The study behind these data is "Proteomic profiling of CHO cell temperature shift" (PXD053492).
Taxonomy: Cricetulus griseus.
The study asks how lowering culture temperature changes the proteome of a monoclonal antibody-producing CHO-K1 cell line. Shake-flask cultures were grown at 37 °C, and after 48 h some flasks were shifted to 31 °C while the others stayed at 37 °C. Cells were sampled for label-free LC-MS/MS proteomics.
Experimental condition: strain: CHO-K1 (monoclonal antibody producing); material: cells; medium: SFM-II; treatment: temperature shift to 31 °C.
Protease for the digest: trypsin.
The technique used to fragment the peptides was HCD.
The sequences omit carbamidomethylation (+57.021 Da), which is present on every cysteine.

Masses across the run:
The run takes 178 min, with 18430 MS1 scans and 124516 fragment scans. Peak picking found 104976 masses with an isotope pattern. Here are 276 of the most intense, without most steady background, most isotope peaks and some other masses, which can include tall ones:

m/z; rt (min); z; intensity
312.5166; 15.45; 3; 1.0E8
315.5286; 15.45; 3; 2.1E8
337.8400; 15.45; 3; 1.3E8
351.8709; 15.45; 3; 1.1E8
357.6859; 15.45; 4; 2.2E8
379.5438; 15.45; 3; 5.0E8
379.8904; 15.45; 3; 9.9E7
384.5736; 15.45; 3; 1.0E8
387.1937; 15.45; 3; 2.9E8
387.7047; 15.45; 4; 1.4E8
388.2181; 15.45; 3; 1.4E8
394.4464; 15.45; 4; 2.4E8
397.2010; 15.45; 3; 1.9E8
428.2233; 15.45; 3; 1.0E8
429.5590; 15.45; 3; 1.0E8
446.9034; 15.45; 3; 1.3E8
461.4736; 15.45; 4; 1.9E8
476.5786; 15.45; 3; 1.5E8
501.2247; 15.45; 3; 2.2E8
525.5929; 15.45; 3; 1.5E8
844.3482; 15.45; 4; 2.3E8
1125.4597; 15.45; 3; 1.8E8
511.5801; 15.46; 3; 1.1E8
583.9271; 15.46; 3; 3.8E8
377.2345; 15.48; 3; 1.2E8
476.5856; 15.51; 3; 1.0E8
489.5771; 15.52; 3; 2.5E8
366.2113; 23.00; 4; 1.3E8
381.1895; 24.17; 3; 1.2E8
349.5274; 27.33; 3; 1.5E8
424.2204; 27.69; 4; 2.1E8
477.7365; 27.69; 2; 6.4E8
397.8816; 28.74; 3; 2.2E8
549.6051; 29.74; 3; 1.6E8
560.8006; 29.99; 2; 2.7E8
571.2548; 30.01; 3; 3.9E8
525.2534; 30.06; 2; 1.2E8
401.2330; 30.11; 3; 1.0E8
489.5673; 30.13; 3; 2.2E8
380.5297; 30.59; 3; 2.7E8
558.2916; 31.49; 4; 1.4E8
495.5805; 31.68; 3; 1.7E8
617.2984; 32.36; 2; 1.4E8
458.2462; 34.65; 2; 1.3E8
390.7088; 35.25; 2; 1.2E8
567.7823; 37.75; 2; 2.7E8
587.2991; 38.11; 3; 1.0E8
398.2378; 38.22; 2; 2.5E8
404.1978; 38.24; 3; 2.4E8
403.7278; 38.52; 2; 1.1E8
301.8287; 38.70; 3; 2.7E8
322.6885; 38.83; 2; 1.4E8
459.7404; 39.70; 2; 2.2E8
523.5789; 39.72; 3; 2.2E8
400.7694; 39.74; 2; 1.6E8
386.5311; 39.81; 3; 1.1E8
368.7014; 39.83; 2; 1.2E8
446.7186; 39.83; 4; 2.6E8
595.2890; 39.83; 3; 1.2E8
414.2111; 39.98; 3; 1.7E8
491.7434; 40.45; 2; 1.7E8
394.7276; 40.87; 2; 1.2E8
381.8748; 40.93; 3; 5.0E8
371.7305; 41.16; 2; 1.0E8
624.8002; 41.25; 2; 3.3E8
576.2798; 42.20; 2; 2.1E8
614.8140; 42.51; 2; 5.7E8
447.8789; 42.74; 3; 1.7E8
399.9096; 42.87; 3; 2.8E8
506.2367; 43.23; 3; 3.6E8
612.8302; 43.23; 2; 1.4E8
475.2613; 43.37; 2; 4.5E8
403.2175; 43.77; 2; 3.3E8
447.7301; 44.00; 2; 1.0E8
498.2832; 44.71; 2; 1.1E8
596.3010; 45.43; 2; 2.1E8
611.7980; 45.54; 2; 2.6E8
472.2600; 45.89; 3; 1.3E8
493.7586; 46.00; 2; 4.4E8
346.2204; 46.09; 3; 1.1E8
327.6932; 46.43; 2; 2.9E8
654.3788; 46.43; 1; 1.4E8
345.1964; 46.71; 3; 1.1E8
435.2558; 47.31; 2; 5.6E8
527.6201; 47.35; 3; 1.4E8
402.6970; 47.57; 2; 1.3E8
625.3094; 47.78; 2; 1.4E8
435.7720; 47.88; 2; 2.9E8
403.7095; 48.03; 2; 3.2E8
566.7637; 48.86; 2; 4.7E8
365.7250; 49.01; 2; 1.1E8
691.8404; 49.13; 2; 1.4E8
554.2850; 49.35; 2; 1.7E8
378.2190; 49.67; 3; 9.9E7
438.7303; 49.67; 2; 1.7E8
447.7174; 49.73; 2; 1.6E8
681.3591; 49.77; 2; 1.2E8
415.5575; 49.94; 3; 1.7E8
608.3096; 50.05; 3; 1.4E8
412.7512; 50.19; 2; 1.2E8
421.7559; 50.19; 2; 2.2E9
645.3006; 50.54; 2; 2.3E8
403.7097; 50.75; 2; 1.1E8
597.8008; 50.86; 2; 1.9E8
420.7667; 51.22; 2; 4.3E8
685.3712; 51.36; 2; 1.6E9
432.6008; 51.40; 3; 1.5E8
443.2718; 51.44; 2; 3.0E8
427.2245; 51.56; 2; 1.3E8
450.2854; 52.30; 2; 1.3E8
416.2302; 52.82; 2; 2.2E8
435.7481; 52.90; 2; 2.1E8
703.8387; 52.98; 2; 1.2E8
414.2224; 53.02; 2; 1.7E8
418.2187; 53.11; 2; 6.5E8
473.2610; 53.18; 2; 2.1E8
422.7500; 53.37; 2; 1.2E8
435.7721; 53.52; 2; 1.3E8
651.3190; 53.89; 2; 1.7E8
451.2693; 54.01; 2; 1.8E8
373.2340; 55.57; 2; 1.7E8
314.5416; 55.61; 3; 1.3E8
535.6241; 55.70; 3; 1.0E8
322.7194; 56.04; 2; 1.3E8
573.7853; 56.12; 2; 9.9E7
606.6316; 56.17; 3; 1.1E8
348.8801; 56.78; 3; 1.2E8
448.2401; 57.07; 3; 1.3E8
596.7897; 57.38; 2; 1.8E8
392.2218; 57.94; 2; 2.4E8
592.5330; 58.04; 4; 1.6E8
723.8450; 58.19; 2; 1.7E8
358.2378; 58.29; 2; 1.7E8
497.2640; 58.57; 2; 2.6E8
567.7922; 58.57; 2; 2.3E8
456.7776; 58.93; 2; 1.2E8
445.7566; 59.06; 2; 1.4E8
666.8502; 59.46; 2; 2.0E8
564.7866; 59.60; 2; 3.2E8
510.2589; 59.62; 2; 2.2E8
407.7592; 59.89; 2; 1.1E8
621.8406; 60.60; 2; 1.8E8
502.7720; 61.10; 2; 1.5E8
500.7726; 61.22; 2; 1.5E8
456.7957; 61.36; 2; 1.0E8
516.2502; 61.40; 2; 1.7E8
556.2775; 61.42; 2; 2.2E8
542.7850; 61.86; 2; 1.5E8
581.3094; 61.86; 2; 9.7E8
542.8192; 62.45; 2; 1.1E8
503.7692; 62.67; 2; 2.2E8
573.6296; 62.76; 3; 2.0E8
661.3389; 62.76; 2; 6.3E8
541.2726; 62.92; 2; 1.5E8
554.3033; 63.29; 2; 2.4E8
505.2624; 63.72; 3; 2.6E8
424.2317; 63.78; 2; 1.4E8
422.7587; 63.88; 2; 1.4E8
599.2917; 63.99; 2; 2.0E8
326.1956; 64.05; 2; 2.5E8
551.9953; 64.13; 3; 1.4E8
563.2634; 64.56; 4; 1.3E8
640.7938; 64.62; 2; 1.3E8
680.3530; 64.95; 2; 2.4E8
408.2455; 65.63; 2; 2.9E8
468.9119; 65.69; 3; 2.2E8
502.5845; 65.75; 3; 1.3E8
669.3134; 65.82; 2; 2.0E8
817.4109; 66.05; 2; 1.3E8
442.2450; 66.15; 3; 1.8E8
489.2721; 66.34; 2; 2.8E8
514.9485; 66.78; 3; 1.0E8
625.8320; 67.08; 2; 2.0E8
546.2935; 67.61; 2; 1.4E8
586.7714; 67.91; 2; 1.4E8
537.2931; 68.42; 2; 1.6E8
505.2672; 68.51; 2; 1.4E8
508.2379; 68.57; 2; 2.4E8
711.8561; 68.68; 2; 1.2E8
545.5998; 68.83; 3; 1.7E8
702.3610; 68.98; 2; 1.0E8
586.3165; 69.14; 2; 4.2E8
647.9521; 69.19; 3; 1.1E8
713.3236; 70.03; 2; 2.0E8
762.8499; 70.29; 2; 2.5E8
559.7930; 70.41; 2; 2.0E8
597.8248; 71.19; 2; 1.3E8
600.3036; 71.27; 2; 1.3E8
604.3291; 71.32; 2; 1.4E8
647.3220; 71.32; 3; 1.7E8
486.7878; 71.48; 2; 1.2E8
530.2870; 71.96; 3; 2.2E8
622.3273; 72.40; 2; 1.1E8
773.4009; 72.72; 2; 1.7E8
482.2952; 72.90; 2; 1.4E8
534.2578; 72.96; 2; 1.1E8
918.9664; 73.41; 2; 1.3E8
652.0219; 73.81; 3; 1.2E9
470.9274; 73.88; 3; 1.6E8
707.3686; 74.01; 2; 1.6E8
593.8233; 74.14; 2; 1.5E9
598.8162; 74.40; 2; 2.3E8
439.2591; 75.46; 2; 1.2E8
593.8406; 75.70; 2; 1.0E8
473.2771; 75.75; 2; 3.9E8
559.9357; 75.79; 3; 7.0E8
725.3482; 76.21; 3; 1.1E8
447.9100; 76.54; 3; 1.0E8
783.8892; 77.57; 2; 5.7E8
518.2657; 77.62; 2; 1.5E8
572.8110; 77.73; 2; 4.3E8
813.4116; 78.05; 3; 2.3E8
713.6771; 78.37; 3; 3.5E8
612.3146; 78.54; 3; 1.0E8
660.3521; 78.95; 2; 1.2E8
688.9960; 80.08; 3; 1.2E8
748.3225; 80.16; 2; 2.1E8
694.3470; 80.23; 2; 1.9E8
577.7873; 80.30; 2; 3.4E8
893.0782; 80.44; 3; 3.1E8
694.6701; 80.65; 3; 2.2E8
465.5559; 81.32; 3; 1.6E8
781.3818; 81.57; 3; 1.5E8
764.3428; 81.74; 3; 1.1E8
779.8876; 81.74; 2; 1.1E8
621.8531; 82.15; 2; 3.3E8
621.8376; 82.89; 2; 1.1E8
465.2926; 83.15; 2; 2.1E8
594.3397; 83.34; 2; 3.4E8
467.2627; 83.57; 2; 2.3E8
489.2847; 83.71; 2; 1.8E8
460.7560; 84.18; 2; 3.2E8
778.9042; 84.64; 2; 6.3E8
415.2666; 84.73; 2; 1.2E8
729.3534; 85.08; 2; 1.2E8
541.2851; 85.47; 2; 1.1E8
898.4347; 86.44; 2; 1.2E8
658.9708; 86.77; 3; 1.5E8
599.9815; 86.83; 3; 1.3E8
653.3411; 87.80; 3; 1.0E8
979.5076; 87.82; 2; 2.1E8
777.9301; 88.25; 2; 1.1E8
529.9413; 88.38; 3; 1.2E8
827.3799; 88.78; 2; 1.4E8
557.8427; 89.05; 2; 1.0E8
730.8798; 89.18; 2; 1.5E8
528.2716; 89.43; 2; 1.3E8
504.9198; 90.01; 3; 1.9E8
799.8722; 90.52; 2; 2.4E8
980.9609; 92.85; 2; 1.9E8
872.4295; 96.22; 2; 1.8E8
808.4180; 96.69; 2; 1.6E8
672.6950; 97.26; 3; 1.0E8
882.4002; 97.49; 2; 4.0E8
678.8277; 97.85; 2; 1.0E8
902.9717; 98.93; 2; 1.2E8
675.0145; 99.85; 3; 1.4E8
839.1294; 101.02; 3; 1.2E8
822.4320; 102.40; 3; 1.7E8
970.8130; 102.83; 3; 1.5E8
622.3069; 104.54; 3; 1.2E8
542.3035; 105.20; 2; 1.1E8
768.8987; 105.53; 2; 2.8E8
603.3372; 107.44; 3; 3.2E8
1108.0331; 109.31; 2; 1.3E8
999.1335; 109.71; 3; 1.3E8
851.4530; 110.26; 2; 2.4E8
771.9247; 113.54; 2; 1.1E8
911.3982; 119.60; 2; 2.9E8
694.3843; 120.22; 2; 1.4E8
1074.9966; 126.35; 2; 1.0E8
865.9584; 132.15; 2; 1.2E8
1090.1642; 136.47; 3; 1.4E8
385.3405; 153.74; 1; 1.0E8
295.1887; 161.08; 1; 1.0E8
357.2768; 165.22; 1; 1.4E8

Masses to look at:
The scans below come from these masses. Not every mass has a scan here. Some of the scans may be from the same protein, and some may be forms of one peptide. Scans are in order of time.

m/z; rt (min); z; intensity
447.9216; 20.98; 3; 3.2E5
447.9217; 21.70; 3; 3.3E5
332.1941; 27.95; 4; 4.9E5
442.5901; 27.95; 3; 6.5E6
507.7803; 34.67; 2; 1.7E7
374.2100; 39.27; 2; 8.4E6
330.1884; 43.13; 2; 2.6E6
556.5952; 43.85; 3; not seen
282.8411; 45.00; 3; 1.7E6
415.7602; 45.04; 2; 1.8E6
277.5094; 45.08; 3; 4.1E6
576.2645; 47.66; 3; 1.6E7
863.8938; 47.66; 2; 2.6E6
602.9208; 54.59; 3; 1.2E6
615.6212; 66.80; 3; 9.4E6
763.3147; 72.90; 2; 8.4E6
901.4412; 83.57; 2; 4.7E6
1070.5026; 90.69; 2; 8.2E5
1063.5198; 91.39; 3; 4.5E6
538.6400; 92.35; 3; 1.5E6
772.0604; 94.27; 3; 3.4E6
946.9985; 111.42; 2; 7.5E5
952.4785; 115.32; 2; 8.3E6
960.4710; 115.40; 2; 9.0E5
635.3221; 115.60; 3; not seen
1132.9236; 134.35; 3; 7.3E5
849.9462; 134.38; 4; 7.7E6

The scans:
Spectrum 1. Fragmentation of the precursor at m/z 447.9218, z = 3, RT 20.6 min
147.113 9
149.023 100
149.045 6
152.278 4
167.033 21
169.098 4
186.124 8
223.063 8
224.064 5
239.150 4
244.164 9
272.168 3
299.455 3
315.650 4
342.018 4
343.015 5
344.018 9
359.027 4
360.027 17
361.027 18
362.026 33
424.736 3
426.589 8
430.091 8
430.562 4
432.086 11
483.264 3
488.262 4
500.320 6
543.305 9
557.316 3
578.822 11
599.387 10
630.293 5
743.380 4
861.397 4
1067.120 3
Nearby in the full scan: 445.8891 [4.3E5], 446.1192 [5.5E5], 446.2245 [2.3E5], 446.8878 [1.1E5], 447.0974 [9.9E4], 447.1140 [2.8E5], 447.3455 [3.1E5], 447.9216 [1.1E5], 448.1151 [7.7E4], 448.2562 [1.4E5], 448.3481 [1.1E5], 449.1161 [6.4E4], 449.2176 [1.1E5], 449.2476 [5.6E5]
Putative IDs:
- GKAPEM(ox)IVQKPK (very high, 99%)
Source protein: Neuroblast differentiation-associated protein AHNAK isoform X20 (Ahnak, A0A9J7GVT0)
Peaks accounted for: 147.113 -> y1, 169.098 -> b2-NH3, 186.124 -> b2, 239.150 -> b3-H2O, 244.164 -> y2, 315.650 -> b6²⁺, 426.589 -> precursor-CH4SO³⁺, 500.320 -> y4, 543.305 -> y9²⁺, 578.822 -> y10²⁺, 599.387 -> y5, 630.293 -> b6, 743.380 -> b7

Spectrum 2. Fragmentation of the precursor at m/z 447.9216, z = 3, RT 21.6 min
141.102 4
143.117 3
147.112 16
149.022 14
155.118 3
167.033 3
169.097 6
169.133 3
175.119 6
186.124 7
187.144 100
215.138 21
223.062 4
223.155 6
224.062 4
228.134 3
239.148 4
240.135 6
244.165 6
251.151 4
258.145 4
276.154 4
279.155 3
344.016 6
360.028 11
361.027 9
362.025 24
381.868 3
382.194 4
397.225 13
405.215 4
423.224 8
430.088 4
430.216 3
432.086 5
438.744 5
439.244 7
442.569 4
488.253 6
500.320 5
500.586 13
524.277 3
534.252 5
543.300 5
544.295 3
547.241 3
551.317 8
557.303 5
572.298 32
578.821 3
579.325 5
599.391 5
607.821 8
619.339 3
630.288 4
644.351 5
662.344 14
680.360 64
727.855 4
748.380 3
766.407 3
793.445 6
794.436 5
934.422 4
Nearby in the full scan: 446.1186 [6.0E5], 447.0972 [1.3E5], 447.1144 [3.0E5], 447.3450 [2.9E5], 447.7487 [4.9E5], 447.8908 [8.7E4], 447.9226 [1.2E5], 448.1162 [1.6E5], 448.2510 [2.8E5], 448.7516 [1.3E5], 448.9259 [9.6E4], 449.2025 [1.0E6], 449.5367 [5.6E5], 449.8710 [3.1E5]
The same precursor as scan 1. Recurring here: scan 1's b2, b6, y1, y2, y4, y5, y9²⁺ and y10²⁺.
Putative IDs:
- GKAPEM(ox)IVQKPK (high, 90%)
Source protein: Neuroblast differentiation-associated protein AHNAK isoform X20 (Ahnak, A0A9J7GVT0)
Peaks accounted for: 147.112 -> y1, 169.097 -> b2-NH3, 186.124 -> b2, 239.148 -> b3-H2O, 240.135 -> b3-NH3, 244.165 -> y2, 500.320 -> y4, 543.300 -> y9²⁺, 578.821 -> y10²⁺, 579.325 -> y10²⁺+i, 599.391 -> y5, 630.288 -> b6
Probably mixed in: TIEKFEK [z=2] - 215.138 -> b2, 276.154 -> y2, 423.224 -> y3, 551.317 -> y4, 619.339 -> b5, 680.360 -> y5, 748.380 -> b6, 793.445 -> y6

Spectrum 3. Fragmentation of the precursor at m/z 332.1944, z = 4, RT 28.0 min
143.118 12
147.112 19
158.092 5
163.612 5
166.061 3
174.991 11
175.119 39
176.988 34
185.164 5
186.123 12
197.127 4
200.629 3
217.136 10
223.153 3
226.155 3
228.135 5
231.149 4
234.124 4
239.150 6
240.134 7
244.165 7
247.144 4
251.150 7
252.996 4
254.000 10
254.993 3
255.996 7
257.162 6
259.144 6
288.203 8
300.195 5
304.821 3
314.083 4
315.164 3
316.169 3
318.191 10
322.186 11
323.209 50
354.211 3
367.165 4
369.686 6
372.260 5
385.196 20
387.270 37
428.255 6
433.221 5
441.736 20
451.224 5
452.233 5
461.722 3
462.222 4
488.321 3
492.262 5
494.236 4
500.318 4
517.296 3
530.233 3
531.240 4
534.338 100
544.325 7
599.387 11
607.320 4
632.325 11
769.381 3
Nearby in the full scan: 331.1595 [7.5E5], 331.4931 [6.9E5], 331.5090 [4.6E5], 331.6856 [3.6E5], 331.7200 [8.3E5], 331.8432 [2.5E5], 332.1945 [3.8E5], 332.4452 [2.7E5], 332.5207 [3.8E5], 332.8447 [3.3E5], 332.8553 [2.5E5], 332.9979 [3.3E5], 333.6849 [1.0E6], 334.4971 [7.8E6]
Compared with scan 2, the neutral mass is about 15.99 Da lighter. The peaks in common include that scan's b2, y1, y2, y4 and y5.
Putative IDs:
- GKAPEMIVQKPK (high, 90%)
Source protein: Neuroblast differentiation-associated protein AHNAK isoform X20 (Ahnak, A0A9J7GVT0)
Peaks accounted for: 147.112 -> y1, 186.123 -> b2, 226.155 -> y2-H2O, 239.150 -> b3-H2O, 240.134 -> b3-NH3, 244.165 -> y2, 257.162 -> b3, 300.195 -> y5²⁺, 354.211 -> b4, 372.260 -> y3, 500.318 -> y4, 599.387 -> y5
Probably mixed in: LLHDQIEK [z=3] - 517.296 -> y4, 607.320 -> b5, 632.325 -> y5, 769.381 -> y6

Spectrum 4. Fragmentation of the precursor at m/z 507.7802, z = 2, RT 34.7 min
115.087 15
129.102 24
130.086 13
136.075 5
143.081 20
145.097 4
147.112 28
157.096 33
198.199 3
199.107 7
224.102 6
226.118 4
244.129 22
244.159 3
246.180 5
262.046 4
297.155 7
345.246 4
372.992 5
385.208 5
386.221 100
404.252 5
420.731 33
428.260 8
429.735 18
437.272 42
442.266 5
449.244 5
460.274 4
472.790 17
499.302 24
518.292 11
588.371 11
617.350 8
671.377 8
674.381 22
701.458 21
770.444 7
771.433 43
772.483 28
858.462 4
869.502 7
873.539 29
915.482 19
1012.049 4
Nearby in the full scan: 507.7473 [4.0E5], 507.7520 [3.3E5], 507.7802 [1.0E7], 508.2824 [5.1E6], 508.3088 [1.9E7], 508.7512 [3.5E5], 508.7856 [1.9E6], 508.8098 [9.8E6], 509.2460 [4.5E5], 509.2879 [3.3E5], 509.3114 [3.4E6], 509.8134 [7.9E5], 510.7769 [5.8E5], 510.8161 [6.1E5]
Putative IDs:
- VGSPGVNVSAK (very high, 99%)
Source protein: Neuroblast differentiation-associated protein AHNAK isoform X20 (Ahnak, A0A9J7GVT0)
Peaks accounted for: 129.102 -> a2, 130.086 -> y1-NH3, 147.112 -> y1, 157.096 -> b2, 226.118 -> b3-H2O, 244.129 -> b3, 386.221 -> y8²⁺, 404.252 -> y4, 420.731 -> y9-H2O²⁺, 429.735 -> y9²⁺, 449.244 -> y10-H2O²⁺, 518.292 -> y5, 674.381 -> y7, 771.433 -> y8, 858.462 -> y9, 915.482 -> y10
Probably mixed in: AATALKDVVK [z=2] - 143.081 -> b2, 246.180 -> y2, 345.246 -> y3, 460.274 -> y4, 588.371 -> y5, 701.458 -> y6, 869.502 -> b9, 873.539 -> y8

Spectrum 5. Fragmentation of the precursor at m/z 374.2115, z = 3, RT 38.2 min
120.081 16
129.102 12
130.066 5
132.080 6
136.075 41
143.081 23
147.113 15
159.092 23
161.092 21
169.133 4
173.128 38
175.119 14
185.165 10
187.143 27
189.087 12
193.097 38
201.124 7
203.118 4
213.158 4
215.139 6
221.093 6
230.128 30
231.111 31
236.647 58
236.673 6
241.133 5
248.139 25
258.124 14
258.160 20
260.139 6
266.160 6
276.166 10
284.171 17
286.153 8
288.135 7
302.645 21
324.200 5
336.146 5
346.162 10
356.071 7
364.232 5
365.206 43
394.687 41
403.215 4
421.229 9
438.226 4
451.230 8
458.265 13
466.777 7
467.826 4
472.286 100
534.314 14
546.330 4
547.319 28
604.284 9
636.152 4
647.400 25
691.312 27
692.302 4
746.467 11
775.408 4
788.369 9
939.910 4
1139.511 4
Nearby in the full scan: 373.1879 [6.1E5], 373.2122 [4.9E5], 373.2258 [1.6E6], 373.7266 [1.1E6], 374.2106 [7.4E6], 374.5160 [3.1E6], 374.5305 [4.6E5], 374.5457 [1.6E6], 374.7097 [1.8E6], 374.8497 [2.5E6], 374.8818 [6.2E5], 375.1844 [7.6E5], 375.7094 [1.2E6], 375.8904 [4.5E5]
Putative IDs:
- STWVILHHK (very high, 99%)
Source protein: Cytochrome b5 (I79_021140, G3IBV7)
Peaks accounted for: 129.102 -> y1-H2O, 147.113 -> y1, 159.092 -> immonium W, 161.092 -> a2, 189.087 -> b2, 266.160 -> y2-H2O, 284.171 -> y2, 324.200 -> y5²⁺, 421.229 -> y3, 458.265 -> y7-NH3²⁺, 466.777 -> y7²⁺, 534.314 -> y4, 647.400 -> y5, 746.467 -> y6

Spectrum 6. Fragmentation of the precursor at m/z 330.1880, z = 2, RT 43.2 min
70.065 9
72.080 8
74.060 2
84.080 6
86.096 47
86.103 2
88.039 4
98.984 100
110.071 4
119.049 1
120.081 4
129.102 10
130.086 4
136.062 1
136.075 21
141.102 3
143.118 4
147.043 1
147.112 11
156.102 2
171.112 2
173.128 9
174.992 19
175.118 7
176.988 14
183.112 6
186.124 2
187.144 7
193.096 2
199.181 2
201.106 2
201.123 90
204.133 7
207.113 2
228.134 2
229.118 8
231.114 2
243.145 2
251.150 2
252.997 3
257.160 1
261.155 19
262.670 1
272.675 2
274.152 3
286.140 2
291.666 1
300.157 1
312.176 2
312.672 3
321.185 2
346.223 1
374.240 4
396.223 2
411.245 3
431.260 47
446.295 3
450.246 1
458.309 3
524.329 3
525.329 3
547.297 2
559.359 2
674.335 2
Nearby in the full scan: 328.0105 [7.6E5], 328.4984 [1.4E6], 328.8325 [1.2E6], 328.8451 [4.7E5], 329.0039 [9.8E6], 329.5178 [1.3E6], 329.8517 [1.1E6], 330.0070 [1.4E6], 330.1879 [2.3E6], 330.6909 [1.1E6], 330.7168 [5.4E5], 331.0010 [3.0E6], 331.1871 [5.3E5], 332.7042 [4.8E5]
Putative IDs:
- DLGLGGK (very high, 99%)
Source protein: Neuroblast differentiation-associated protein AHNAK isoform X20 (Ahnak, A0A9J7GVT0)
Peaks accounted for: 84.080 -> immonium K-NH3, 86.096 -> immonium L/I, 88.039 -> a1, 129.102 -> y1-H2O, 130.086 -> y1-NH3, 143.118 -> int LG-CO, 147.112 -> y1, 171.112 -> int LG, 186.124 -> y2-H2O, 201.123 -> a2, 204.133 -> y2, 228.134 -> int GLG, 229.118 -> b2, 243.145 -> y3-H2O, 261.155 -> y3, 272.675 -> y6²⁺, 286.140 -> b3, 321.185 -> precursor-H2O²⁺, 374.240 -> y4, 431.260 -> y5

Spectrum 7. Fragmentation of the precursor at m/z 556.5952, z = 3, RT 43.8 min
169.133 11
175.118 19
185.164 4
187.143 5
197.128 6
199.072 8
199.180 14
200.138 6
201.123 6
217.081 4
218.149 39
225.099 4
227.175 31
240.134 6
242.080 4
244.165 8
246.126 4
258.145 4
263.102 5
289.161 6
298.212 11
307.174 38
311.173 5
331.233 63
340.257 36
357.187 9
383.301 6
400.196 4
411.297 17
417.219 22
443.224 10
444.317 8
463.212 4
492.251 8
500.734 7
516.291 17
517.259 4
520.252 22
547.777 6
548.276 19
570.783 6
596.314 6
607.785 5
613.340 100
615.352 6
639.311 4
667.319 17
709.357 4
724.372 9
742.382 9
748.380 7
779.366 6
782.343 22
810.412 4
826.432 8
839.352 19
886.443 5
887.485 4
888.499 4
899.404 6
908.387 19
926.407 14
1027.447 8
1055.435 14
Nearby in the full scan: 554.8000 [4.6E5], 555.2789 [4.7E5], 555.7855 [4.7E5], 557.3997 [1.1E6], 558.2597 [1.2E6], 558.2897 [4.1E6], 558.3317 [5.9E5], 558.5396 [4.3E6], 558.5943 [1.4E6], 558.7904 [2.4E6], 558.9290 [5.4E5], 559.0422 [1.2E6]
Putative IDs:
- RAEYFDGSEPVQNR (very high, 99%)
Source protein: Pre-mRNA-splicing factor SYF1 (Xab2, G3HWW6)
Peaks accounted for: 169.133 -> int PV-CO, 175.118 -> y1, 197.128 -> int PV, 199.072 -> int SE-H2O, 217.081 -> int SE, 263.102 -> int FD, 289.161 -> y2, 307.174 -> y5²⁺, 357.187 -> b3, 400.196 -> y3-NH3, 417.219 -> y3, 516.291 -> y4, 520.252 -> b4, 596.314 -> y5-NH3, 613.340 -> y5, 667.319 -> b5, 724.372 -> y6-H2O, 742.382 -> y6, 782.343 -> b6, 839.352 -> b7, 886.443 -> y8, 908.387 -> b8-H2O, 926.407 -> b8, 1027.447 -> a9, 1055.435 -> b9

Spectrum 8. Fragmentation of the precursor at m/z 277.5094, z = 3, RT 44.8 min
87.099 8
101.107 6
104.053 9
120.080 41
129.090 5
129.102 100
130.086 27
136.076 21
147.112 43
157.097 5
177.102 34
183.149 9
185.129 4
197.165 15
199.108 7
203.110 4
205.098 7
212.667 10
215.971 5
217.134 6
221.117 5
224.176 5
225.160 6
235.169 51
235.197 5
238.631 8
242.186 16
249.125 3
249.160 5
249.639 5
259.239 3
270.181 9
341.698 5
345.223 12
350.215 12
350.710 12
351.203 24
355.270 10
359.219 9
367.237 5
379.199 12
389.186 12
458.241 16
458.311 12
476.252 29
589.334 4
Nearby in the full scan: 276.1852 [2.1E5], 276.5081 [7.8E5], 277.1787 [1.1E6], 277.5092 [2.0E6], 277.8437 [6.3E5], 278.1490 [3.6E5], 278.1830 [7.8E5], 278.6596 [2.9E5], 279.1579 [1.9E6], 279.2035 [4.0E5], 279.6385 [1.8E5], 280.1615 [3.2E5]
Putative IDs:
- IKIPTMK (very high, 99%)
Source protein: Neuroblast differentiation-associated protein AHNAK isoform X20 (Ahnak, A0A9J7GVT0)
Peaks accounted for: 101.107 -> immonium K, 104.053 -> immonium M, 129.102 -> y1-H2O, 130.086 -> y1-NH3, 147.112 -> y1, 224.176 -> b2-H2O, 225.160 -> b2-NH3, 238.631 -> y4²⁺, 242.186 -> b2, 350.215 -> y6-H2O²⁺, 350.710 -> y6-NH3²⁺, 355.270 -> b3, 359.219 -> y6²⁺, 379.199 -> y3, 458.241 -> y4-H2O, 476.252 -> y4, 589.334 -> y5

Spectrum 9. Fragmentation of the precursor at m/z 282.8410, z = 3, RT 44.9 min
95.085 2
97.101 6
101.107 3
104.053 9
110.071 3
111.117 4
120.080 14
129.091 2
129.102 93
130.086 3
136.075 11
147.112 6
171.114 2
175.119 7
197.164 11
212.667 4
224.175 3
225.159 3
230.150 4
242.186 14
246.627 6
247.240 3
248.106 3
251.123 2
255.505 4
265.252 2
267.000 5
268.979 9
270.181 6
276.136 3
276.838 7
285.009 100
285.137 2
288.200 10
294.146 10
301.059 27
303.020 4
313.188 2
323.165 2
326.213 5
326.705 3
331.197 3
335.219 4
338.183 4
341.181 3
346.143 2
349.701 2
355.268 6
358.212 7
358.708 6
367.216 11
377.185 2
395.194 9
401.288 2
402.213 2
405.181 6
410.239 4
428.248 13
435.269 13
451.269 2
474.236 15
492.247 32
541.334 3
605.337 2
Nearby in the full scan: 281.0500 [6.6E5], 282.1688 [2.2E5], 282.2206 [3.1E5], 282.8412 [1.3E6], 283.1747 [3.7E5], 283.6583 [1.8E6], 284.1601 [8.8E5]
Against scan 8, the neutral mass is about 15.99 Da heavier. Recurring here: that scan's b2, b3 and y1. Moved by the same mass, divided by the ion's charge: scan 8's y3 to 395.194, y4 to 492.247, y4²⁺ to 246.627, y6²⁺ to 367.216.
Putative IDs:
- IKIPTM(ox)K (very high, 99%)
Source protein: Neuroblast differentiation-associated protein AHNAK isoform X20 (Ahnak, A0A9J7GVT0)
Peaks accounted for: 101.107 -> immonium K, 104.053 -> immonium M, 129.102 -> y1-H2O, 130.086 -> y1-NH3, 147.112 -> y1, 224.175 -> b2-H2O, 225.159 -> b2-NH3, 230.150 -> y2-CH4SO, 242.186 -> b2, 246.627 -> y4²⁺, 276.136 -> y2-H2O, 276.838 -> precursor-H2O³⁺, 294.146 -> y2, 331.197 -> y3-CH4SO, 335.219 -> y6-CH4SO²⁺, 346.143 -> int PTM(ox), 355.268 -> b3, 358.212 -> y6-H2O²⁺, 367.216 -> y6²⁺, 377.185 -> y3-H2O, 395.194 -> y3, 428.248 -> y4-CH4SO, 474.236 -> y4-H2O, 492.247 -> y4, 541.334 -> y5-CH4SO

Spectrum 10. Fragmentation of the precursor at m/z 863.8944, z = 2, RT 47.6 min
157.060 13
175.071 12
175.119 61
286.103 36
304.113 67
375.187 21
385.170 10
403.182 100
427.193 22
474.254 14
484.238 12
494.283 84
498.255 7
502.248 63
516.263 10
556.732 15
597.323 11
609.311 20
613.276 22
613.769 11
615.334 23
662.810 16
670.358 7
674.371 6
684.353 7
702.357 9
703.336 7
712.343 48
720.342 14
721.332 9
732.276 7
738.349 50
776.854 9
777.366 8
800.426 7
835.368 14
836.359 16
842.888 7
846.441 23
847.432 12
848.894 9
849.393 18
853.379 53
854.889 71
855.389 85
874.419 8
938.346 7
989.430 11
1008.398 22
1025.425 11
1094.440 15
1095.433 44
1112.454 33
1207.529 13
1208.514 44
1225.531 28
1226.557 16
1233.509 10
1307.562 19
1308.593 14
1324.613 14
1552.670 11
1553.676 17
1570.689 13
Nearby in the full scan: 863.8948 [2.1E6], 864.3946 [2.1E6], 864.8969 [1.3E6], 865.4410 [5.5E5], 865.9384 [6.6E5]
Putative IDs:
- SSEVVLSGDDEDYRR (very high, 99%)
Source protein: Neuroblast differentiation-associated protein AHNAK isoform X20 (Ahnak, A0A9J7GVT0)
Peaks accounted for: 157.060 -> b2-H2O, 175.071 -> b2, 175.119 -> y1, 286.103 -> b3-H2O, 304.113 -> b3, 375.187 -> a4, 385.170 -> b4-H2O, 403.182 -> b4, 474.254 -> a5, 484.238 -> b5-H2O, 494.283 -> y3, 502.248 -> b5, 556.732 -> y9²⁺, 597.323 -> b6-H2O, 609.311 -> y4, 613.276 -> y10²⁺, 615.334 -> b6, 662.810 -> y11²⁺, 674.371 -> a7, 684.353 -> b7-H2O, 702.357 -> b7, 703.336 -> y12-H2O²⁺, 712.343 -> y12²⁺, 720.342 -> y5-H2O, 721.332 -> y5-NH3, 738.349 -> y5, 835.368 -> y6-H2O, 836.359 -> y6-NH3, 853.379 -> y6, 854.889 -> precursor-H2O²⁺, 855.389 -> precursor-NH3²⁺, 874.419 -> b9, 989.430 -> b10, 1008.398 -> y8-NH3, 1025.425 -> y8, 1094.440 -> y9-H2O, 1095.433 -> y9-NH3, 1112.454 -> y9, 1207.529 -> y10-H2O, 1208.514 -> y10-NH3, 1225.531 -> y10, 1233.509 -> b12, 1324.613 -> y11, 1552.670 -> b14, 1553.676 -> b14+i

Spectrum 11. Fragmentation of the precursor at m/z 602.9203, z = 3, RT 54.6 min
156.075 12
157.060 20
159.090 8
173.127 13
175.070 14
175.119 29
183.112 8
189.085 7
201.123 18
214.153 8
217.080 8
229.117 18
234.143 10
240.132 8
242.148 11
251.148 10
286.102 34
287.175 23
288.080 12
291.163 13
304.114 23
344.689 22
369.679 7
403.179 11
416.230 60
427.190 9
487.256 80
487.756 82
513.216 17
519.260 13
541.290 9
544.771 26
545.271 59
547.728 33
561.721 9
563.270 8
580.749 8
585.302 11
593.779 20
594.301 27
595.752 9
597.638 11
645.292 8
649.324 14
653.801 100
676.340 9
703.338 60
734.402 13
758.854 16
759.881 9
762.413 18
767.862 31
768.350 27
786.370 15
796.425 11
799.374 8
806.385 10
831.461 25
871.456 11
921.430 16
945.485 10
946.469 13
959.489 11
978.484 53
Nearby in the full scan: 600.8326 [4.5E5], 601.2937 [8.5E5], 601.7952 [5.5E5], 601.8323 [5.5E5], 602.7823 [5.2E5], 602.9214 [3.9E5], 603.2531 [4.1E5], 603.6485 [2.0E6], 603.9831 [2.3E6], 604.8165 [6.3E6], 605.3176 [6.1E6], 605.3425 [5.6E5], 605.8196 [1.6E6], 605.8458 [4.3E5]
Compared with scan 10, this peptide measures about 79.96 Da heavier. Shared peaks include scan 10's b2, b3, b4 and y1.
Putative IDs:
- SSEVVLS(ph)GDDEDYRR (very high, 98%)
Source protein: Neuroblast differentiation-associated protein AHNAK isoform X20 (Ahnak, A0A9J7GVT0)
Peaks accounted for: 157.060 -> b2-H2O, 175.070 -> b2, 175.119 -> y1, 286.102 -> b3-H2O, 288.080 -> int GDD, 304.114 -> b3, 369.679 -> y5²⁺, 403.179 -> b4, 427.190 -> y6²⁺, 513.216 -> y8²⁺, 547.728 -> y9-H3PO4²⁺, 653.801 -> y11-H3PO4²⁺, 703.338 -> y12-H3PO4²⁺, 767.862 -> y13-H3PO4²⁺

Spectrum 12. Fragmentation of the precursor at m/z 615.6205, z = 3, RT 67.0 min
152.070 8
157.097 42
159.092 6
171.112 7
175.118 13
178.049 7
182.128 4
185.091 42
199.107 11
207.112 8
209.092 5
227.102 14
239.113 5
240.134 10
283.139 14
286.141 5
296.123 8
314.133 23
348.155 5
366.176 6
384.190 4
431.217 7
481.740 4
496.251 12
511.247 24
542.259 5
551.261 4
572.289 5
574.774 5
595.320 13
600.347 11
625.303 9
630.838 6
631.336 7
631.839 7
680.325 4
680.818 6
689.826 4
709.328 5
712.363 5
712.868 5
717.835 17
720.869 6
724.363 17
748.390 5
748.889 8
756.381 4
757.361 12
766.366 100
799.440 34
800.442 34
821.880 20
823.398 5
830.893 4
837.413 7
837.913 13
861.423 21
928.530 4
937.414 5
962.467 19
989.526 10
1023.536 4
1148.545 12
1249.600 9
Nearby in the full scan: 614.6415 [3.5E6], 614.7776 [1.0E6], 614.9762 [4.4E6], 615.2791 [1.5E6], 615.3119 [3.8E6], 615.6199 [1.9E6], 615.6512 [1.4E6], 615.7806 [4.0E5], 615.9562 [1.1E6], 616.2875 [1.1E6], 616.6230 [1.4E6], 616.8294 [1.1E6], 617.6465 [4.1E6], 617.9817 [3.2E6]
Putative IDs:
- SPEPGQTWTHEVFSSR (very high, 99%)
Source protein: Neuroblast differentiation-associated protein AHNAK isoform X20 (Ahnak, A0A9J7GVT0)
Peaks accounted for: 157.097 -> a2, 159.092 -> immonium W, 175.118 -> y1, 185.091 -> b2, 199.107 -> int PE-CO, 209.092 -> int PE-H2O, 227.102 -> int PE, 239.113 -> int TH, 283.139 -> int PGQ, 286.141 -> a3, 296.123 -> b3-H2O, 314.133 -> b3, 366.176 -> int HEV, 384.190 -> int PGQT, 431.217 -> y7²⁺, 481.740 -> y8²⁺, 496.251 -> y4, 511.247 -> y13³⁺, 574.774 -> y9²⁺, 595.320 -> y5, 625.303 -> y10²⁺, 680.325 -> y11-H2O²⁺, 680.818 -> y11-NH3²⁺, 709.328 -> y12-NH3²⁺, 717.835 -> y12²⁺, 724.363 -> y6, 757.361 -> y13-H2O²⁺, 766.366 -> y13²⁺, 821.880 -> y14-H2O²⁺, 830.893 -> y14²⁺, 861.423 -> y7, 962.467 -> y8, 1148.545 -> y9, 1249.600 -> y10

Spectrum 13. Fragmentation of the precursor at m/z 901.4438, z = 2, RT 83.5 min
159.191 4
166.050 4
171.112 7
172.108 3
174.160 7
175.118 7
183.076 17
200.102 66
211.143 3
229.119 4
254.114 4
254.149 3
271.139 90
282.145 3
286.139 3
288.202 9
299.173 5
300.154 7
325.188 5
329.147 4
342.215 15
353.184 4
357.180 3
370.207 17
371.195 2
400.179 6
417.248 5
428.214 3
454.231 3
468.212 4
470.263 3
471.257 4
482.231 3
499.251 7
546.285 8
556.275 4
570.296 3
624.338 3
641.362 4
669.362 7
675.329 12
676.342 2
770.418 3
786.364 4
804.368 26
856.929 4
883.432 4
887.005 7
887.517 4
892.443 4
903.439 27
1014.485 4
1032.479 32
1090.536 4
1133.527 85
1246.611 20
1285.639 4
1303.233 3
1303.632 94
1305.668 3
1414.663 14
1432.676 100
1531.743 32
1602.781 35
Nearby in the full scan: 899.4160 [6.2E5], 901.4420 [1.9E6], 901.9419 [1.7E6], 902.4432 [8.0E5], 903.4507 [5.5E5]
Putative IDs:
- AQAVEGLTEVEEEELR (very high, 99%)
Source protein: Uncharacterized protein C20orf135-like (I79_009897, G3HH02)
Peaks accounted for: 171.112 -> int AV, 172.108 -> a2, 175.118 -> y1, 183.076 -> b2-NH3, 200.102 -> b2, 229.119 -> int VE, 254.114 -> b3-NH3, 271.139 -> b3, 282.145 -> int AVE-H2O, 286.139 -> int VEG, 288.202 -> y2, 300.154 -> int AVE, 342.215 -> a4, 353.184 -> b4-NH3, 370.207 -> b4, 417.248 -> y3, 428.214 -> int QAVE, 471.257 -> a5, 499.251 -> b5, 546.285 -> y4, 556.275 -> b6, 675.329 -> y5, 786.364 -> y6-H2O, 804.368 -> y6, 892.443 -> precursor-H2O²⁺, 903.439 -> y7, 1032.479 -> y8, 1133.527 -> y9, 1246.611 -> y10, 1303.632 -> y11, 1414.663 -> y12-H2O, 1432.676 -> y12, 1531.743 -> y13, 1602.781 -> y14

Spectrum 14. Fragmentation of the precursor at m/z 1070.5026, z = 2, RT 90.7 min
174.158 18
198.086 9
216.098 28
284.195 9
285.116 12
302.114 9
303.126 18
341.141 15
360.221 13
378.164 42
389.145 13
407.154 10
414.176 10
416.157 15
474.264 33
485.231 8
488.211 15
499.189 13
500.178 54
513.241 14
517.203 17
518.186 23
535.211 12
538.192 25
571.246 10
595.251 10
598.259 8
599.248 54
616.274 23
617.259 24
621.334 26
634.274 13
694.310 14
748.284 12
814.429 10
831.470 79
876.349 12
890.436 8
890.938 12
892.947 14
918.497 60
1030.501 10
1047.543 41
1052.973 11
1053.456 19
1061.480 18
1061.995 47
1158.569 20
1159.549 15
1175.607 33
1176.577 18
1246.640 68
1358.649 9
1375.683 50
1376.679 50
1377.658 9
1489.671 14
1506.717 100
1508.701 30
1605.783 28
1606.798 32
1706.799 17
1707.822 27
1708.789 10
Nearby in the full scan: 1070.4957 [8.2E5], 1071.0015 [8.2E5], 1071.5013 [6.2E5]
Putative IDs:
- QSSMTVMEAQESPLFNNVK (very high, 99%)
Source protein: Vacuolar protein-sorting-associated protein 25 (Vps25, A0A3L7HA28)
Peaks accounted for: 198.086 -> b2-H2O, 216.098 -> b2, 285.116 -> b3-H2O, 303.126 -> b3, 360.221 -> y3, 407.154 -> int SSMT, 416.157 -> b4-H2O, 474.264 -> y4, 517.203 -> b5-H2O, 518.186 -> b5-NH3, 535.211 -> b5, 616.274 -> b6-H2O, 617.259 -> b6-NH3, 621.334 -> y5, 634.274 -> b6, 748.284 -> b7-NH3, 814.429 -> y7-NH3, 831.470 -> y7, 876.349 -> b8-H2O, 918.497 -> y8, 1030.501 -> y9-NH3, 1047.543 -> y9, 1061.480 -> precursor-H2O²⁺, 1061.995 -> precursor-NH3²⁺, 1158.569 -> y10-NH3, 1175.607 -> y10, 1246.640 -> y11, 1358.649 -> y12-NH3, 1375.683 -> y12, 1376.679 -> y12+i, 1489.671 -> y13-NH3, 1506.717 -> y13, 1605.783 -> y14, 1606.798 -> y14+i, 1706.799 -> y15

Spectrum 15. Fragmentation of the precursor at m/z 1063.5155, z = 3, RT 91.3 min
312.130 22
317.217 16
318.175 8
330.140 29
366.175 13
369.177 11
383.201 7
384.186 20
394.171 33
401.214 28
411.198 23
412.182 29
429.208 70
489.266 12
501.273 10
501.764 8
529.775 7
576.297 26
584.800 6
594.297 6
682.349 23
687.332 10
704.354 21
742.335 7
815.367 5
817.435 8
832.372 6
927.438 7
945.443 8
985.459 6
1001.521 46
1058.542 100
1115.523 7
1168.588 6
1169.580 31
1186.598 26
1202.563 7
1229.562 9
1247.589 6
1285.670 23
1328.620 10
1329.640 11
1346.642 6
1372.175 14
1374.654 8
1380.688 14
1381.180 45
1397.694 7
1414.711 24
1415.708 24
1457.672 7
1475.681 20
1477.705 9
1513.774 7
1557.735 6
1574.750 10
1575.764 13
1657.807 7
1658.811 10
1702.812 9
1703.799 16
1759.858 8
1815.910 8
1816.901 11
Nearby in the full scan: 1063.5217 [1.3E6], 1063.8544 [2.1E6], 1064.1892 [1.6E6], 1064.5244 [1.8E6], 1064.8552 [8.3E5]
Putative IDs:
- GGSQVPGVDTSSTSLGTGSVEVQGPSLQSGDIGK (very high, 99%)
Source protein: Neuroblast differentiation-associated protein AHNAK isoform X20 (Ahnak, A0A9J7GVT0)
Peaks accounted for: 312.130 -> b4-H2O, 317.217 -> y3, 330.140 -> b4, 369.177 -> int PGVD, 401.214 -> a5, 411.198 -> b5-H2O, 412.182 -> b5-NH3, 429.208 -> b5, 489.266 -> y5, 529.775 -> y11²⁺, 576.297 -> y6, 584.800 -> y12-H2O²⁺, 682.349 -> b8, 687.332 -> y7-NH3, 704.354 -> y7, 817.435 -> y8, 985.459 -> b11, 1001.521 -> y10, 1058.542 -> y11, 1168.588 -> y12-H2O, 1169.580 -> y12-NH3, 1186.598 -> y12, 1285.670 -> y13, 1372.175 -> y29-NH3²⁺, 1380.688 -> y29²⁺, 1397.694 -> y14-NH3, 1414.711 -> y14, 1415.708 -> y14+i, 1513.774 -> y15, 1557.735 -> y33-NH3²⁺, 1815.910 -> y19, 1816.901 -> y19+i

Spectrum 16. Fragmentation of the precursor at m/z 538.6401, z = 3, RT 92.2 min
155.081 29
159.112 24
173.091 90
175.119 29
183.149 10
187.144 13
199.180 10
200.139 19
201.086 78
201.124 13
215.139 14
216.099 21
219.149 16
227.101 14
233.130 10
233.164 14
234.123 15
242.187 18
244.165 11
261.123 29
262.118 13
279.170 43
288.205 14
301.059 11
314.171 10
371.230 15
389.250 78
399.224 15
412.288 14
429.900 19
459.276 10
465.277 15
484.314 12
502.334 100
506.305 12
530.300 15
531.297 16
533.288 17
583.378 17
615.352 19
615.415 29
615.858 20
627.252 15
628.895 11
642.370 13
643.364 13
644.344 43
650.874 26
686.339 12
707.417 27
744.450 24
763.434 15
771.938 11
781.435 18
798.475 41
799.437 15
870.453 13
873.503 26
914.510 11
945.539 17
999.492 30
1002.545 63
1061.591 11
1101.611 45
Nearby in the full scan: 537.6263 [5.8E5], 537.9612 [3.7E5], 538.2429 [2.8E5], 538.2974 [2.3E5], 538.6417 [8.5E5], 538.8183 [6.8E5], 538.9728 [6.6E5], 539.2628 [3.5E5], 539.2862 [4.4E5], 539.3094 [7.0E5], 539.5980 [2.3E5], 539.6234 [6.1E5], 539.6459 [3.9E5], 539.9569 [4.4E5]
Putative IDs:
- AELAKVEEEIITLR (very high, 99%)
Source protein: Uncharacterized protein C20orf135-like (I79_009897, G3HH02)
Peaks accounted for: 173.091 -> a2, 175.119 -> y1, 187.144 -> int IT-CO, 200.139 -> int AK, 201.086 -> b2, 215.139 -> int IT, 288.205 -> y2, 314.171 -> b3, 389.250 -> y3, 412.288 -> int LAKV, 502.334 -> y4, 615.352 -> y10²⁺, 615.415 -> y5, 615.858 -> y10²⁺+i, 642.370 -> y11-NH3²⁺, 650.874 -> y11²⁺, 707.417 -> y12²⁺, 744.450 -> y6, 763.434 -> y13-NH3²⁺, 771.938 -> y13²⁺, 870.453 -> b8, 873.503 -> y7, 999.492 -> b9, 1002.545 -> y8, 1101.611 -> y9

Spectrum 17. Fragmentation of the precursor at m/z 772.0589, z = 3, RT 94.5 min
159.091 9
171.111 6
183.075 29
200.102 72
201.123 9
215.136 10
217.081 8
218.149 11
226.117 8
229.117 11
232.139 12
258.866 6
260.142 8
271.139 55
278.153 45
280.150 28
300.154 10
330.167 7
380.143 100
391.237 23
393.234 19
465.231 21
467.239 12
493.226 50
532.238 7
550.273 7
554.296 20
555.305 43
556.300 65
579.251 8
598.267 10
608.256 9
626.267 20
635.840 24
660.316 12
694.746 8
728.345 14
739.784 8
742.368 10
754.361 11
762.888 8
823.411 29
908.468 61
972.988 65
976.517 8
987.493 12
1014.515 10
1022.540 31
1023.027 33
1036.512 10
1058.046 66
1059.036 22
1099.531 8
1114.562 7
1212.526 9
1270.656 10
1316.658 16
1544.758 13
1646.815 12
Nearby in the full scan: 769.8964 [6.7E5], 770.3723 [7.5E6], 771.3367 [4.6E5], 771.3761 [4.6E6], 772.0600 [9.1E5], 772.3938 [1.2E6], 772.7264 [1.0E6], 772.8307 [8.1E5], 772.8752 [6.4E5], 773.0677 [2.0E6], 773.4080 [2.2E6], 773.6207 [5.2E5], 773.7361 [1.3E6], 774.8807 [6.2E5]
Compared with scan 13, this peptide measures about 512.28 Da heavier. Shared peaks include that scan's b2 and b3. Moved by the same mass: that scan's y6 to 1316.658 (y11 here), y8 to 1544.758 (y13 here).
Putative IDs:
- AQAVEGLTEVEEEELRAELAK (high, 90%)
Source protein: Uncharacterized protein C20orf135-like (I79_009897, G3HH02)
Peaks accounted for: 183.075 -> b2-NH3, 200.102 -> b2, 201.123 -> y2-NH3, 218.149 -> y2, 271.139 -> b3, 300.154 -> int AVE, 330.167 -> int TEV, 823.411 -> y14²⁺, 908.468 -> y16²⁺, 972.988 -> y17²⁺, 1022.540 -> y18²⁺, 1058.046 -> y19²⁺, 1316.658 -> y11, 1544.758 -> y13

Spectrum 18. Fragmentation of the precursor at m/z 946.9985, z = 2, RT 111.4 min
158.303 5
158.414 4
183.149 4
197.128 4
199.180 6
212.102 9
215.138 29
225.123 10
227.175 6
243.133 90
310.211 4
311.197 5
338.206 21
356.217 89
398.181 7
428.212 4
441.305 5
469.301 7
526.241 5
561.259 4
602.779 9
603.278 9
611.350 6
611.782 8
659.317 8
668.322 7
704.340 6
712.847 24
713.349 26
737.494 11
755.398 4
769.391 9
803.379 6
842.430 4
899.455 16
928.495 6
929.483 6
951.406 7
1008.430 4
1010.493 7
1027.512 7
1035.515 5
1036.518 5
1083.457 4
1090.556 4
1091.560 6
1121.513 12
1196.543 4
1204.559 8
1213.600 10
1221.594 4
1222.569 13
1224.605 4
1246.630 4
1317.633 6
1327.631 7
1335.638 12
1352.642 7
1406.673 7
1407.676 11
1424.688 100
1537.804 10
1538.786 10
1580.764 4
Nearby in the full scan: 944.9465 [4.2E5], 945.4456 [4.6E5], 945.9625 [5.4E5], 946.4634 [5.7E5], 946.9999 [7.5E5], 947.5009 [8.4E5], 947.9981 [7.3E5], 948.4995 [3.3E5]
Putative IDs:
- ELLLPNWQGSGSHGLTIA (very high, 99%)
Source protein: Neuroblast differentiation-associated protein AHNAK isoform X20 (Ahnak, A0A9J7GVT0)
Peaks accounted for: 199.180 -> int LL-CO, 212.102 -> int PN, 215.138 -> a2, 225.123 -> b2-H2O, 227.175 -> int LL, 243.133 -> b2, 338.206 -> b3-H2O, 356.217 -> b3, 398.181 -> int PNW, 441.305 -> a4, 469.301 -> b4, 526.241 -> int PNWQ, 611.350 -> y6, 704.340 -> y14-NH3²⁺, 712.847 -> y14²⁺, 713.349 -> y14²⁺+i, 755.398 -> y8, 769.391 -> y15²⁺, 842.430 -> y9, 899.455 -> y10, 1010.493 -> y11-NH3, 1027.512 -> y11, 1213.600 -> y12, 1327.631 -> y13, 1406.673 -> y14-H2O, 1407.676 -> y14-H2O+i, 1424.688 -> y14

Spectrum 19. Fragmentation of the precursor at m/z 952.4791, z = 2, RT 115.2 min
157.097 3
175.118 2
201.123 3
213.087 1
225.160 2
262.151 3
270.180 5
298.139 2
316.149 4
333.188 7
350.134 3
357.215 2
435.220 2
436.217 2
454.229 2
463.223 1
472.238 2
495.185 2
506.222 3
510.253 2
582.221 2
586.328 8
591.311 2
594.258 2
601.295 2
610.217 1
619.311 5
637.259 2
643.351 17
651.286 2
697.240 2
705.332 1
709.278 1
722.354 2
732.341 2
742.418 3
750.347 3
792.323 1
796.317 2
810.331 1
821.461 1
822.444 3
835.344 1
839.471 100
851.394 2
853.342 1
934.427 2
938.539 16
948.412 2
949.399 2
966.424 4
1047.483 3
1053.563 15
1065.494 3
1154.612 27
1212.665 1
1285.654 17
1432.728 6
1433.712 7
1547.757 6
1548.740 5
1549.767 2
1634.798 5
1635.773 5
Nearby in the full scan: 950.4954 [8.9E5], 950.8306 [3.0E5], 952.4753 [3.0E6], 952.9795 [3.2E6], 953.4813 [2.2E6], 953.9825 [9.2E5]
Putative IDs:
- GVLSDFMTDVPVGPGVASR (very high, 99%)
Source protein: Uncharacterized protein C20orf135-like (I79_009897, G3HH02)
Peaks accounted for: 157.097 -> b2, 175.118 -> y1, 201.123 -> int LS, 262.151 -> y2, 270.180 -> b3, 298.139 -> int LSD-H2O, 316.149 -> int LSD, 333.188 -> y3, 350.134 -> int SDF, 357.215 -> b4, 454.229 -> b5-H2O, 472.238 -> b5, 586.328 -> y6, 591.311 -> a6, 601.295 -> b6-H2O, 619.311 -> b6, 643.351 -> y7, 722.354 -> a7, 732.341 -> b7-H2O, 742.418 -> y8, 750.347 -> b7, 821.461 -> y9-H2O, 822.444 -> y9-NH3, 839.471 -> y9, 851.394 -> b8, 938.539 -> y10, 948.412 -> b9-H2O, 966.424 -> b9, 1047.483 -> b10-H2O, 1053.563 -> y11, 1065.494 -> b10, 1154.612 -> y12, 1285.654 -> y13, 1432.728 -> y14, 1547.757 -> y15, 1634.798 -> y16

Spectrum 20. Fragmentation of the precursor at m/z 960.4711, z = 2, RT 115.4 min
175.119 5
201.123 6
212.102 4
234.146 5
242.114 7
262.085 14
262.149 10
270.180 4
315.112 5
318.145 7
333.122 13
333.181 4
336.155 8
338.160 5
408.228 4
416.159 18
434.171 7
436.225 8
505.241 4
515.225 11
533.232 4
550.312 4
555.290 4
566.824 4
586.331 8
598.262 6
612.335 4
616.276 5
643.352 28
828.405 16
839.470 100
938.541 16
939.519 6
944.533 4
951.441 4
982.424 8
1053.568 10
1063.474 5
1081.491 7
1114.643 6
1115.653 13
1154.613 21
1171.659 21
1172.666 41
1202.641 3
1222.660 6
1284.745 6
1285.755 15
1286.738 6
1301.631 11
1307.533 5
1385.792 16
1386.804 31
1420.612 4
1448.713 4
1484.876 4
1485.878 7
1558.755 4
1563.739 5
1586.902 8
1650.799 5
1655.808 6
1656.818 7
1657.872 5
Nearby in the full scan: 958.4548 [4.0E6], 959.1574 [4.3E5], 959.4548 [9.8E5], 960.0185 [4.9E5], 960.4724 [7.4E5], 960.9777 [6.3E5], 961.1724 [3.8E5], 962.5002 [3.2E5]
Against scan 19, the neutral mass is about 15.98 Da heavier. The peaks in common include scan 19's y1, y2, y6, y7, y9, y10, y11 and y12. Shifted by that mass: scan 19's b9 to 982.424, b10 to 1081.491, y13 to 1301.631, y14 to 1448.713, y15 to 1563.739.
Putative IDs:
- GVLSDFM(ox)TDVPVGPGVASR (very high, 99%)
Source protein: Uncharacterized protein C20orf135-like (I79_009897, G3HH02)
Peaks accounted for: 175.119 -> y1, 212.102 -> int GPG, 262.149 -> y2, 270.180 -> b3, 586.331 -> y6, 643.352 -> y7, 839.470 -> y9, 938.541 -> y10, 982.424 -> b9, 1053.568 -> y11, 1063.474 -> b10-H2O, 1081.491 -> b10, 1154.613 -> y12, 1301.631 -> y13, 1448.713 -> y14, 1563.739 -> y15, 1650.799 -> y16

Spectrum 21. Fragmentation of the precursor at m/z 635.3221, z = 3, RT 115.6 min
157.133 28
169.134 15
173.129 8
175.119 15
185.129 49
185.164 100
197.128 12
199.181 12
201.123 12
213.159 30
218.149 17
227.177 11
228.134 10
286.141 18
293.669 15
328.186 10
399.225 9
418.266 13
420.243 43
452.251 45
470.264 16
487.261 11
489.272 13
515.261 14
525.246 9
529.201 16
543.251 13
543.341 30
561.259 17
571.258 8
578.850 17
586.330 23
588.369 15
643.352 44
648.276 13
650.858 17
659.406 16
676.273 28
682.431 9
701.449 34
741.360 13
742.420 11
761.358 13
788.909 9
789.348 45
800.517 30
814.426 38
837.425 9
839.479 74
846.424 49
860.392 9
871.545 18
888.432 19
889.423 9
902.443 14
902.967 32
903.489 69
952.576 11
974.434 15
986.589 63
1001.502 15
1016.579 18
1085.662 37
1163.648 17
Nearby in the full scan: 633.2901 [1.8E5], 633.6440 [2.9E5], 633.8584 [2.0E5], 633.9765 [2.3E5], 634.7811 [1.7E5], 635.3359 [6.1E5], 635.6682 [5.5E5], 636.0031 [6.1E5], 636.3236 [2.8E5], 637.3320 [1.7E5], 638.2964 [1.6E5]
The same neutral mass as scan 19, in a different charge state and at about the same time. The peaks in common include scan 19's y1, y6, y7, y8 and y9.
Putative IDs:
- GVLSDFMTDVPVGPGVASR (high, 90%)
Source protein: Uncharacterized protein C20orf135-like (I79_009897, G3HH02)
Peaks accounted for: 175.119 -> y1, 293.669 -> y6²⁺, 420.243 -> y9²⁺, 586.330 -> y6, 643.352 -> y7, 742.420 -> y8, 839.479 -> y9
Probably mixed in: VLDFEHFLPM(ox)LQTVAK [z=3] - 213.159 -> b2, 218.149 -> y2, 328.186 -> b3, 418.266 -> y4, 659.406 -> y6, 741.360 -> b6, 1001.502 -> b8, 1016.579 -> y9, 1163.648 -> y10

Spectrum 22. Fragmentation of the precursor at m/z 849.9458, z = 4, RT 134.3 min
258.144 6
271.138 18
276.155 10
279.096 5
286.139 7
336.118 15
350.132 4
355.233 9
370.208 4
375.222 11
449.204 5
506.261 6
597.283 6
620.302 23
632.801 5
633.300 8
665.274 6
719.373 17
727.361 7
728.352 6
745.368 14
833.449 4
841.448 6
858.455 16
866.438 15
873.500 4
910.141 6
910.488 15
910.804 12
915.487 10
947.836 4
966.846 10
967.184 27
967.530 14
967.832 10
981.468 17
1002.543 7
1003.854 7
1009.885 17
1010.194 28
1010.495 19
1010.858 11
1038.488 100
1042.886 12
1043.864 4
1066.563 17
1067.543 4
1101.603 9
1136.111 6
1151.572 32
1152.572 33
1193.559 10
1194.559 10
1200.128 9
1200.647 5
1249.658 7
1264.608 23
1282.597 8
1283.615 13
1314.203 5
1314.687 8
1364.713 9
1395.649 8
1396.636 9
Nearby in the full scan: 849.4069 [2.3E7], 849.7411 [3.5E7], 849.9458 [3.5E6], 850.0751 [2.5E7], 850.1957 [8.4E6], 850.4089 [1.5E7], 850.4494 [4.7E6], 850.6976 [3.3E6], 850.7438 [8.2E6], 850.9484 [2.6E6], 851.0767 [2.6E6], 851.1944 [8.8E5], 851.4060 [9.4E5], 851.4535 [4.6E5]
Relative to scan 16, this peptide measures about 1782.86 Da heavier. Recurring here: scan 16's y7, y8 and y9.
Putative IDs:
- AQAVEGLTEVEEEELRAELAKVEEEIITLR (high, 90%)
Source protein: Uncharacterized protein C20orf135-like (I79_009897, G3HH02)
Peaks accounted for: 271.138 -> b3, 370.208 -> b4, 833.449 -> y21³⁺, 873.500 -> y7, 910.141 -> y23³⁺, 947.836 -> y24³⁺, 966.846 -> y25³⁺, 967.184 -> y25³⁺+i, 1002.543 -> y8, 1042.886 -> y27³⁺, 1066.563 -> y28³⁺, 1101.603 -> y9, 1200.128 -> y20²⁺, 1249.658 -> y21²⁺, 1314.203 -> y22²⁺, 1364.713 -> y23²⁺
Probably mixed in: ILQSSSEIGYDAMLGDFVNMVEK [z=3] - 276.155 -> y2, 355.233 -> b3, 375.222 -> y3, 506.261 -> y4, 620.302 -> y5, 719.373 -> y6, 745.368 -> b7, 858.455 -> b8, 866.438 -> y7, 981.468 -> y8, 1038.488 -> y9, 1151.572 -> y10, 1193.559 -> b11, 1264.608 -> b12, 1395.649 -> b13

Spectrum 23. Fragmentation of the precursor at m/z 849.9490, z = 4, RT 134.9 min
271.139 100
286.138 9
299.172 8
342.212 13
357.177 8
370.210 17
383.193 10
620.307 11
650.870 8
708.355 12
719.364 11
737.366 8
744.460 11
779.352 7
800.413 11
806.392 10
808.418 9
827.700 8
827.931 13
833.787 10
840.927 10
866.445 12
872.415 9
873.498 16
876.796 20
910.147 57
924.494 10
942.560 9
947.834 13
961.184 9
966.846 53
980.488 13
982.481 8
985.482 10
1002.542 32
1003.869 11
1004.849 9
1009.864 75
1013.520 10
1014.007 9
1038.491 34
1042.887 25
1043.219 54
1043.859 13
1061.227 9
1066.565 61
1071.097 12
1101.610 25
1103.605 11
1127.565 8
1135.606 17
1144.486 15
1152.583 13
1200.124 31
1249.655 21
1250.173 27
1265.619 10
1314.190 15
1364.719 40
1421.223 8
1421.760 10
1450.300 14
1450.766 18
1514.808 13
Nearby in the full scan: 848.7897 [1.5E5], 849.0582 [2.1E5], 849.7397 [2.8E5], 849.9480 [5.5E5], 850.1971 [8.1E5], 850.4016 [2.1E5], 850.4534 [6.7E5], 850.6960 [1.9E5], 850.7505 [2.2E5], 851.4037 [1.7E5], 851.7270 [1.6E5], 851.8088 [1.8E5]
Same precursor as scan 22. The peaks in common include scan 22's y21²⁺, y22²⁺, y23²⁺, y23³⁺, y24³⁺, y25³⁺, y27³⁺ and y28³⁺.
Putative IDs:
- AQAVEGLTEVEEEELRAELAKVEEEIITLR (very high, 99%)
Source protein: Uncharacterized protein C20orf135-like (I79_009897, G3HH02)
Peaks accounted for: 271.139 -> b3, 286.138 -> int VEG, 299.172 -> int QAV, 342.212 -> a4, 357.177 -> int AVEG, 370.210 -> b4, 650.870 -> y11²⁺, 744.460 -> y6, 800.413 -> y20³⁺, 873.498 -> y7, 910.147 -> y23³⁺, 947.834 -> y24³⁺, 966.846 -> y25³⁺, 980.488 -> b10-H2O, 1002.542 -> y8, 1009.864 -> y26³⁺, 1042.887 -> y27³⁺, 1043.219 -> y27³⁺+i, 1066.565 -> y28³⁺, 1071.097 -> y18²⁺, 1101.610 -> y9, 1127.565 -> b11, 1135.606 -> y19²⁺, 1200.124 -> y20²⁺, 1249.655 -> y21²⁺, 1314.190 -> y22²⁺, 1364.719 -> y23²⁺

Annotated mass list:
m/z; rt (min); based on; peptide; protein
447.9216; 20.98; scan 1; GKAPEM(ox)IVQKPK; Ahnak
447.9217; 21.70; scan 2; GKAPEM(ox)IVQKPK; Ahnak
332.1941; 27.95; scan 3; GKAPEMIVQKPK; Ahnak
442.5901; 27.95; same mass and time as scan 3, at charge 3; GKAPEMIVQKPK; Ahnak
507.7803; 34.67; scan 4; VGSPGVNVSAK; Ahnak
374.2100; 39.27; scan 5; STWVILHHK; Cytochrome b5 (G3IBV7)
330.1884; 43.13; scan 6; DLGLGGK; Ahnak
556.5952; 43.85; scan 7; RAEYFDGSEPVQNR; Xab2
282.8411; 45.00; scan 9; IKIPTM(ox)K; Ahnak
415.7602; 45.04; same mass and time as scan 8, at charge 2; IKIPTMK; Ahnak
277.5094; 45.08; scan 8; IKIPTMK; Ahnak
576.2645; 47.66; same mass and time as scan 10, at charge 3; SSEVVLSGDDEDYRR; Ahnak
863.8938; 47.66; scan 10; SSEVVLSGDDEDYRR; Ahnak
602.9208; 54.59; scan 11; SSEVVLS(ph)GDDEDYRR; Ahnak
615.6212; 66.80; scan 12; SPEPGQTWTHEVFSSR; Ahnak
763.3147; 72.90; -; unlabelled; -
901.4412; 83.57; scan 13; AQAVEGLTEVEEEELR; Uncharacterized protein C20orf135-like (G3HH02)
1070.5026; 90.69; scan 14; QSSMTVMEAQESPLFNNVK; Vps25
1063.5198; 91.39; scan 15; GGSQVPGVDTSSTSLGTGSVEVQGPSLQSGDIGK; Ahnak
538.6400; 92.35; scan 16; AELAKVEEEIITLR; Uncharacterized protein C20orf135-like (G3HH02)
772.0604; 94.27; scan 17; AQAVEGLTEVEEEELRAELAK; Uncharacterized protein C20orf135-like (G3HH02)
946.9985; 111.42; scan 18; ELLLPNWQGSGSHGLTIA; Ahnak
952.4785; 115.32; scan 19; GVLSDFMTDVPVGPGVASR; Uncharacterized protein C20orf135-like (G3HH02)
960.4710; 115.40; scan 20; GVLSDFM(ox)TDVPVGPGVASR; Uncharacterized protein C20orf135-like (G3HH02)
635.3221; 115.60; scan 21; GVLSDFMTDVPVGPGVASR; Uncharacterized protein C20orf135-like (G3HH02)
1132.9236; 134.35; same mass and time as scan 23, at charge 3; AQAVEGLTEVEEEELRAELAKVEEEIITLR; Uncharacterized protein C20orf135-like (G3HH02)
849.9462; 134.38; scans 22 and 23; AQAVEGLTEVEEEELRAELAKVEEEIITLR; Uncharacterized protein C20orf135-like (G3HH02)

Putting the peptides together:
- Scans 1, 2, 3, 4, 6, 8, 9, 10, 11, 12, 15 and 18: 8 peptides of Neuroblast differentiation-associated protein AHNAK isoform X20 (Ahnak, A0A9J7GVT0). These scans cover residues 10-27, 94-124, 255-313 and 490-501 of its 5551 residues.
- Scans 13, 16, 17, 19, 20, 21, 22 and 23: 5 peptides of Uncharacterized protein C20orf135-like (I79_009897, G3HH02). These scans cover residues 449-497 of its 718 residues.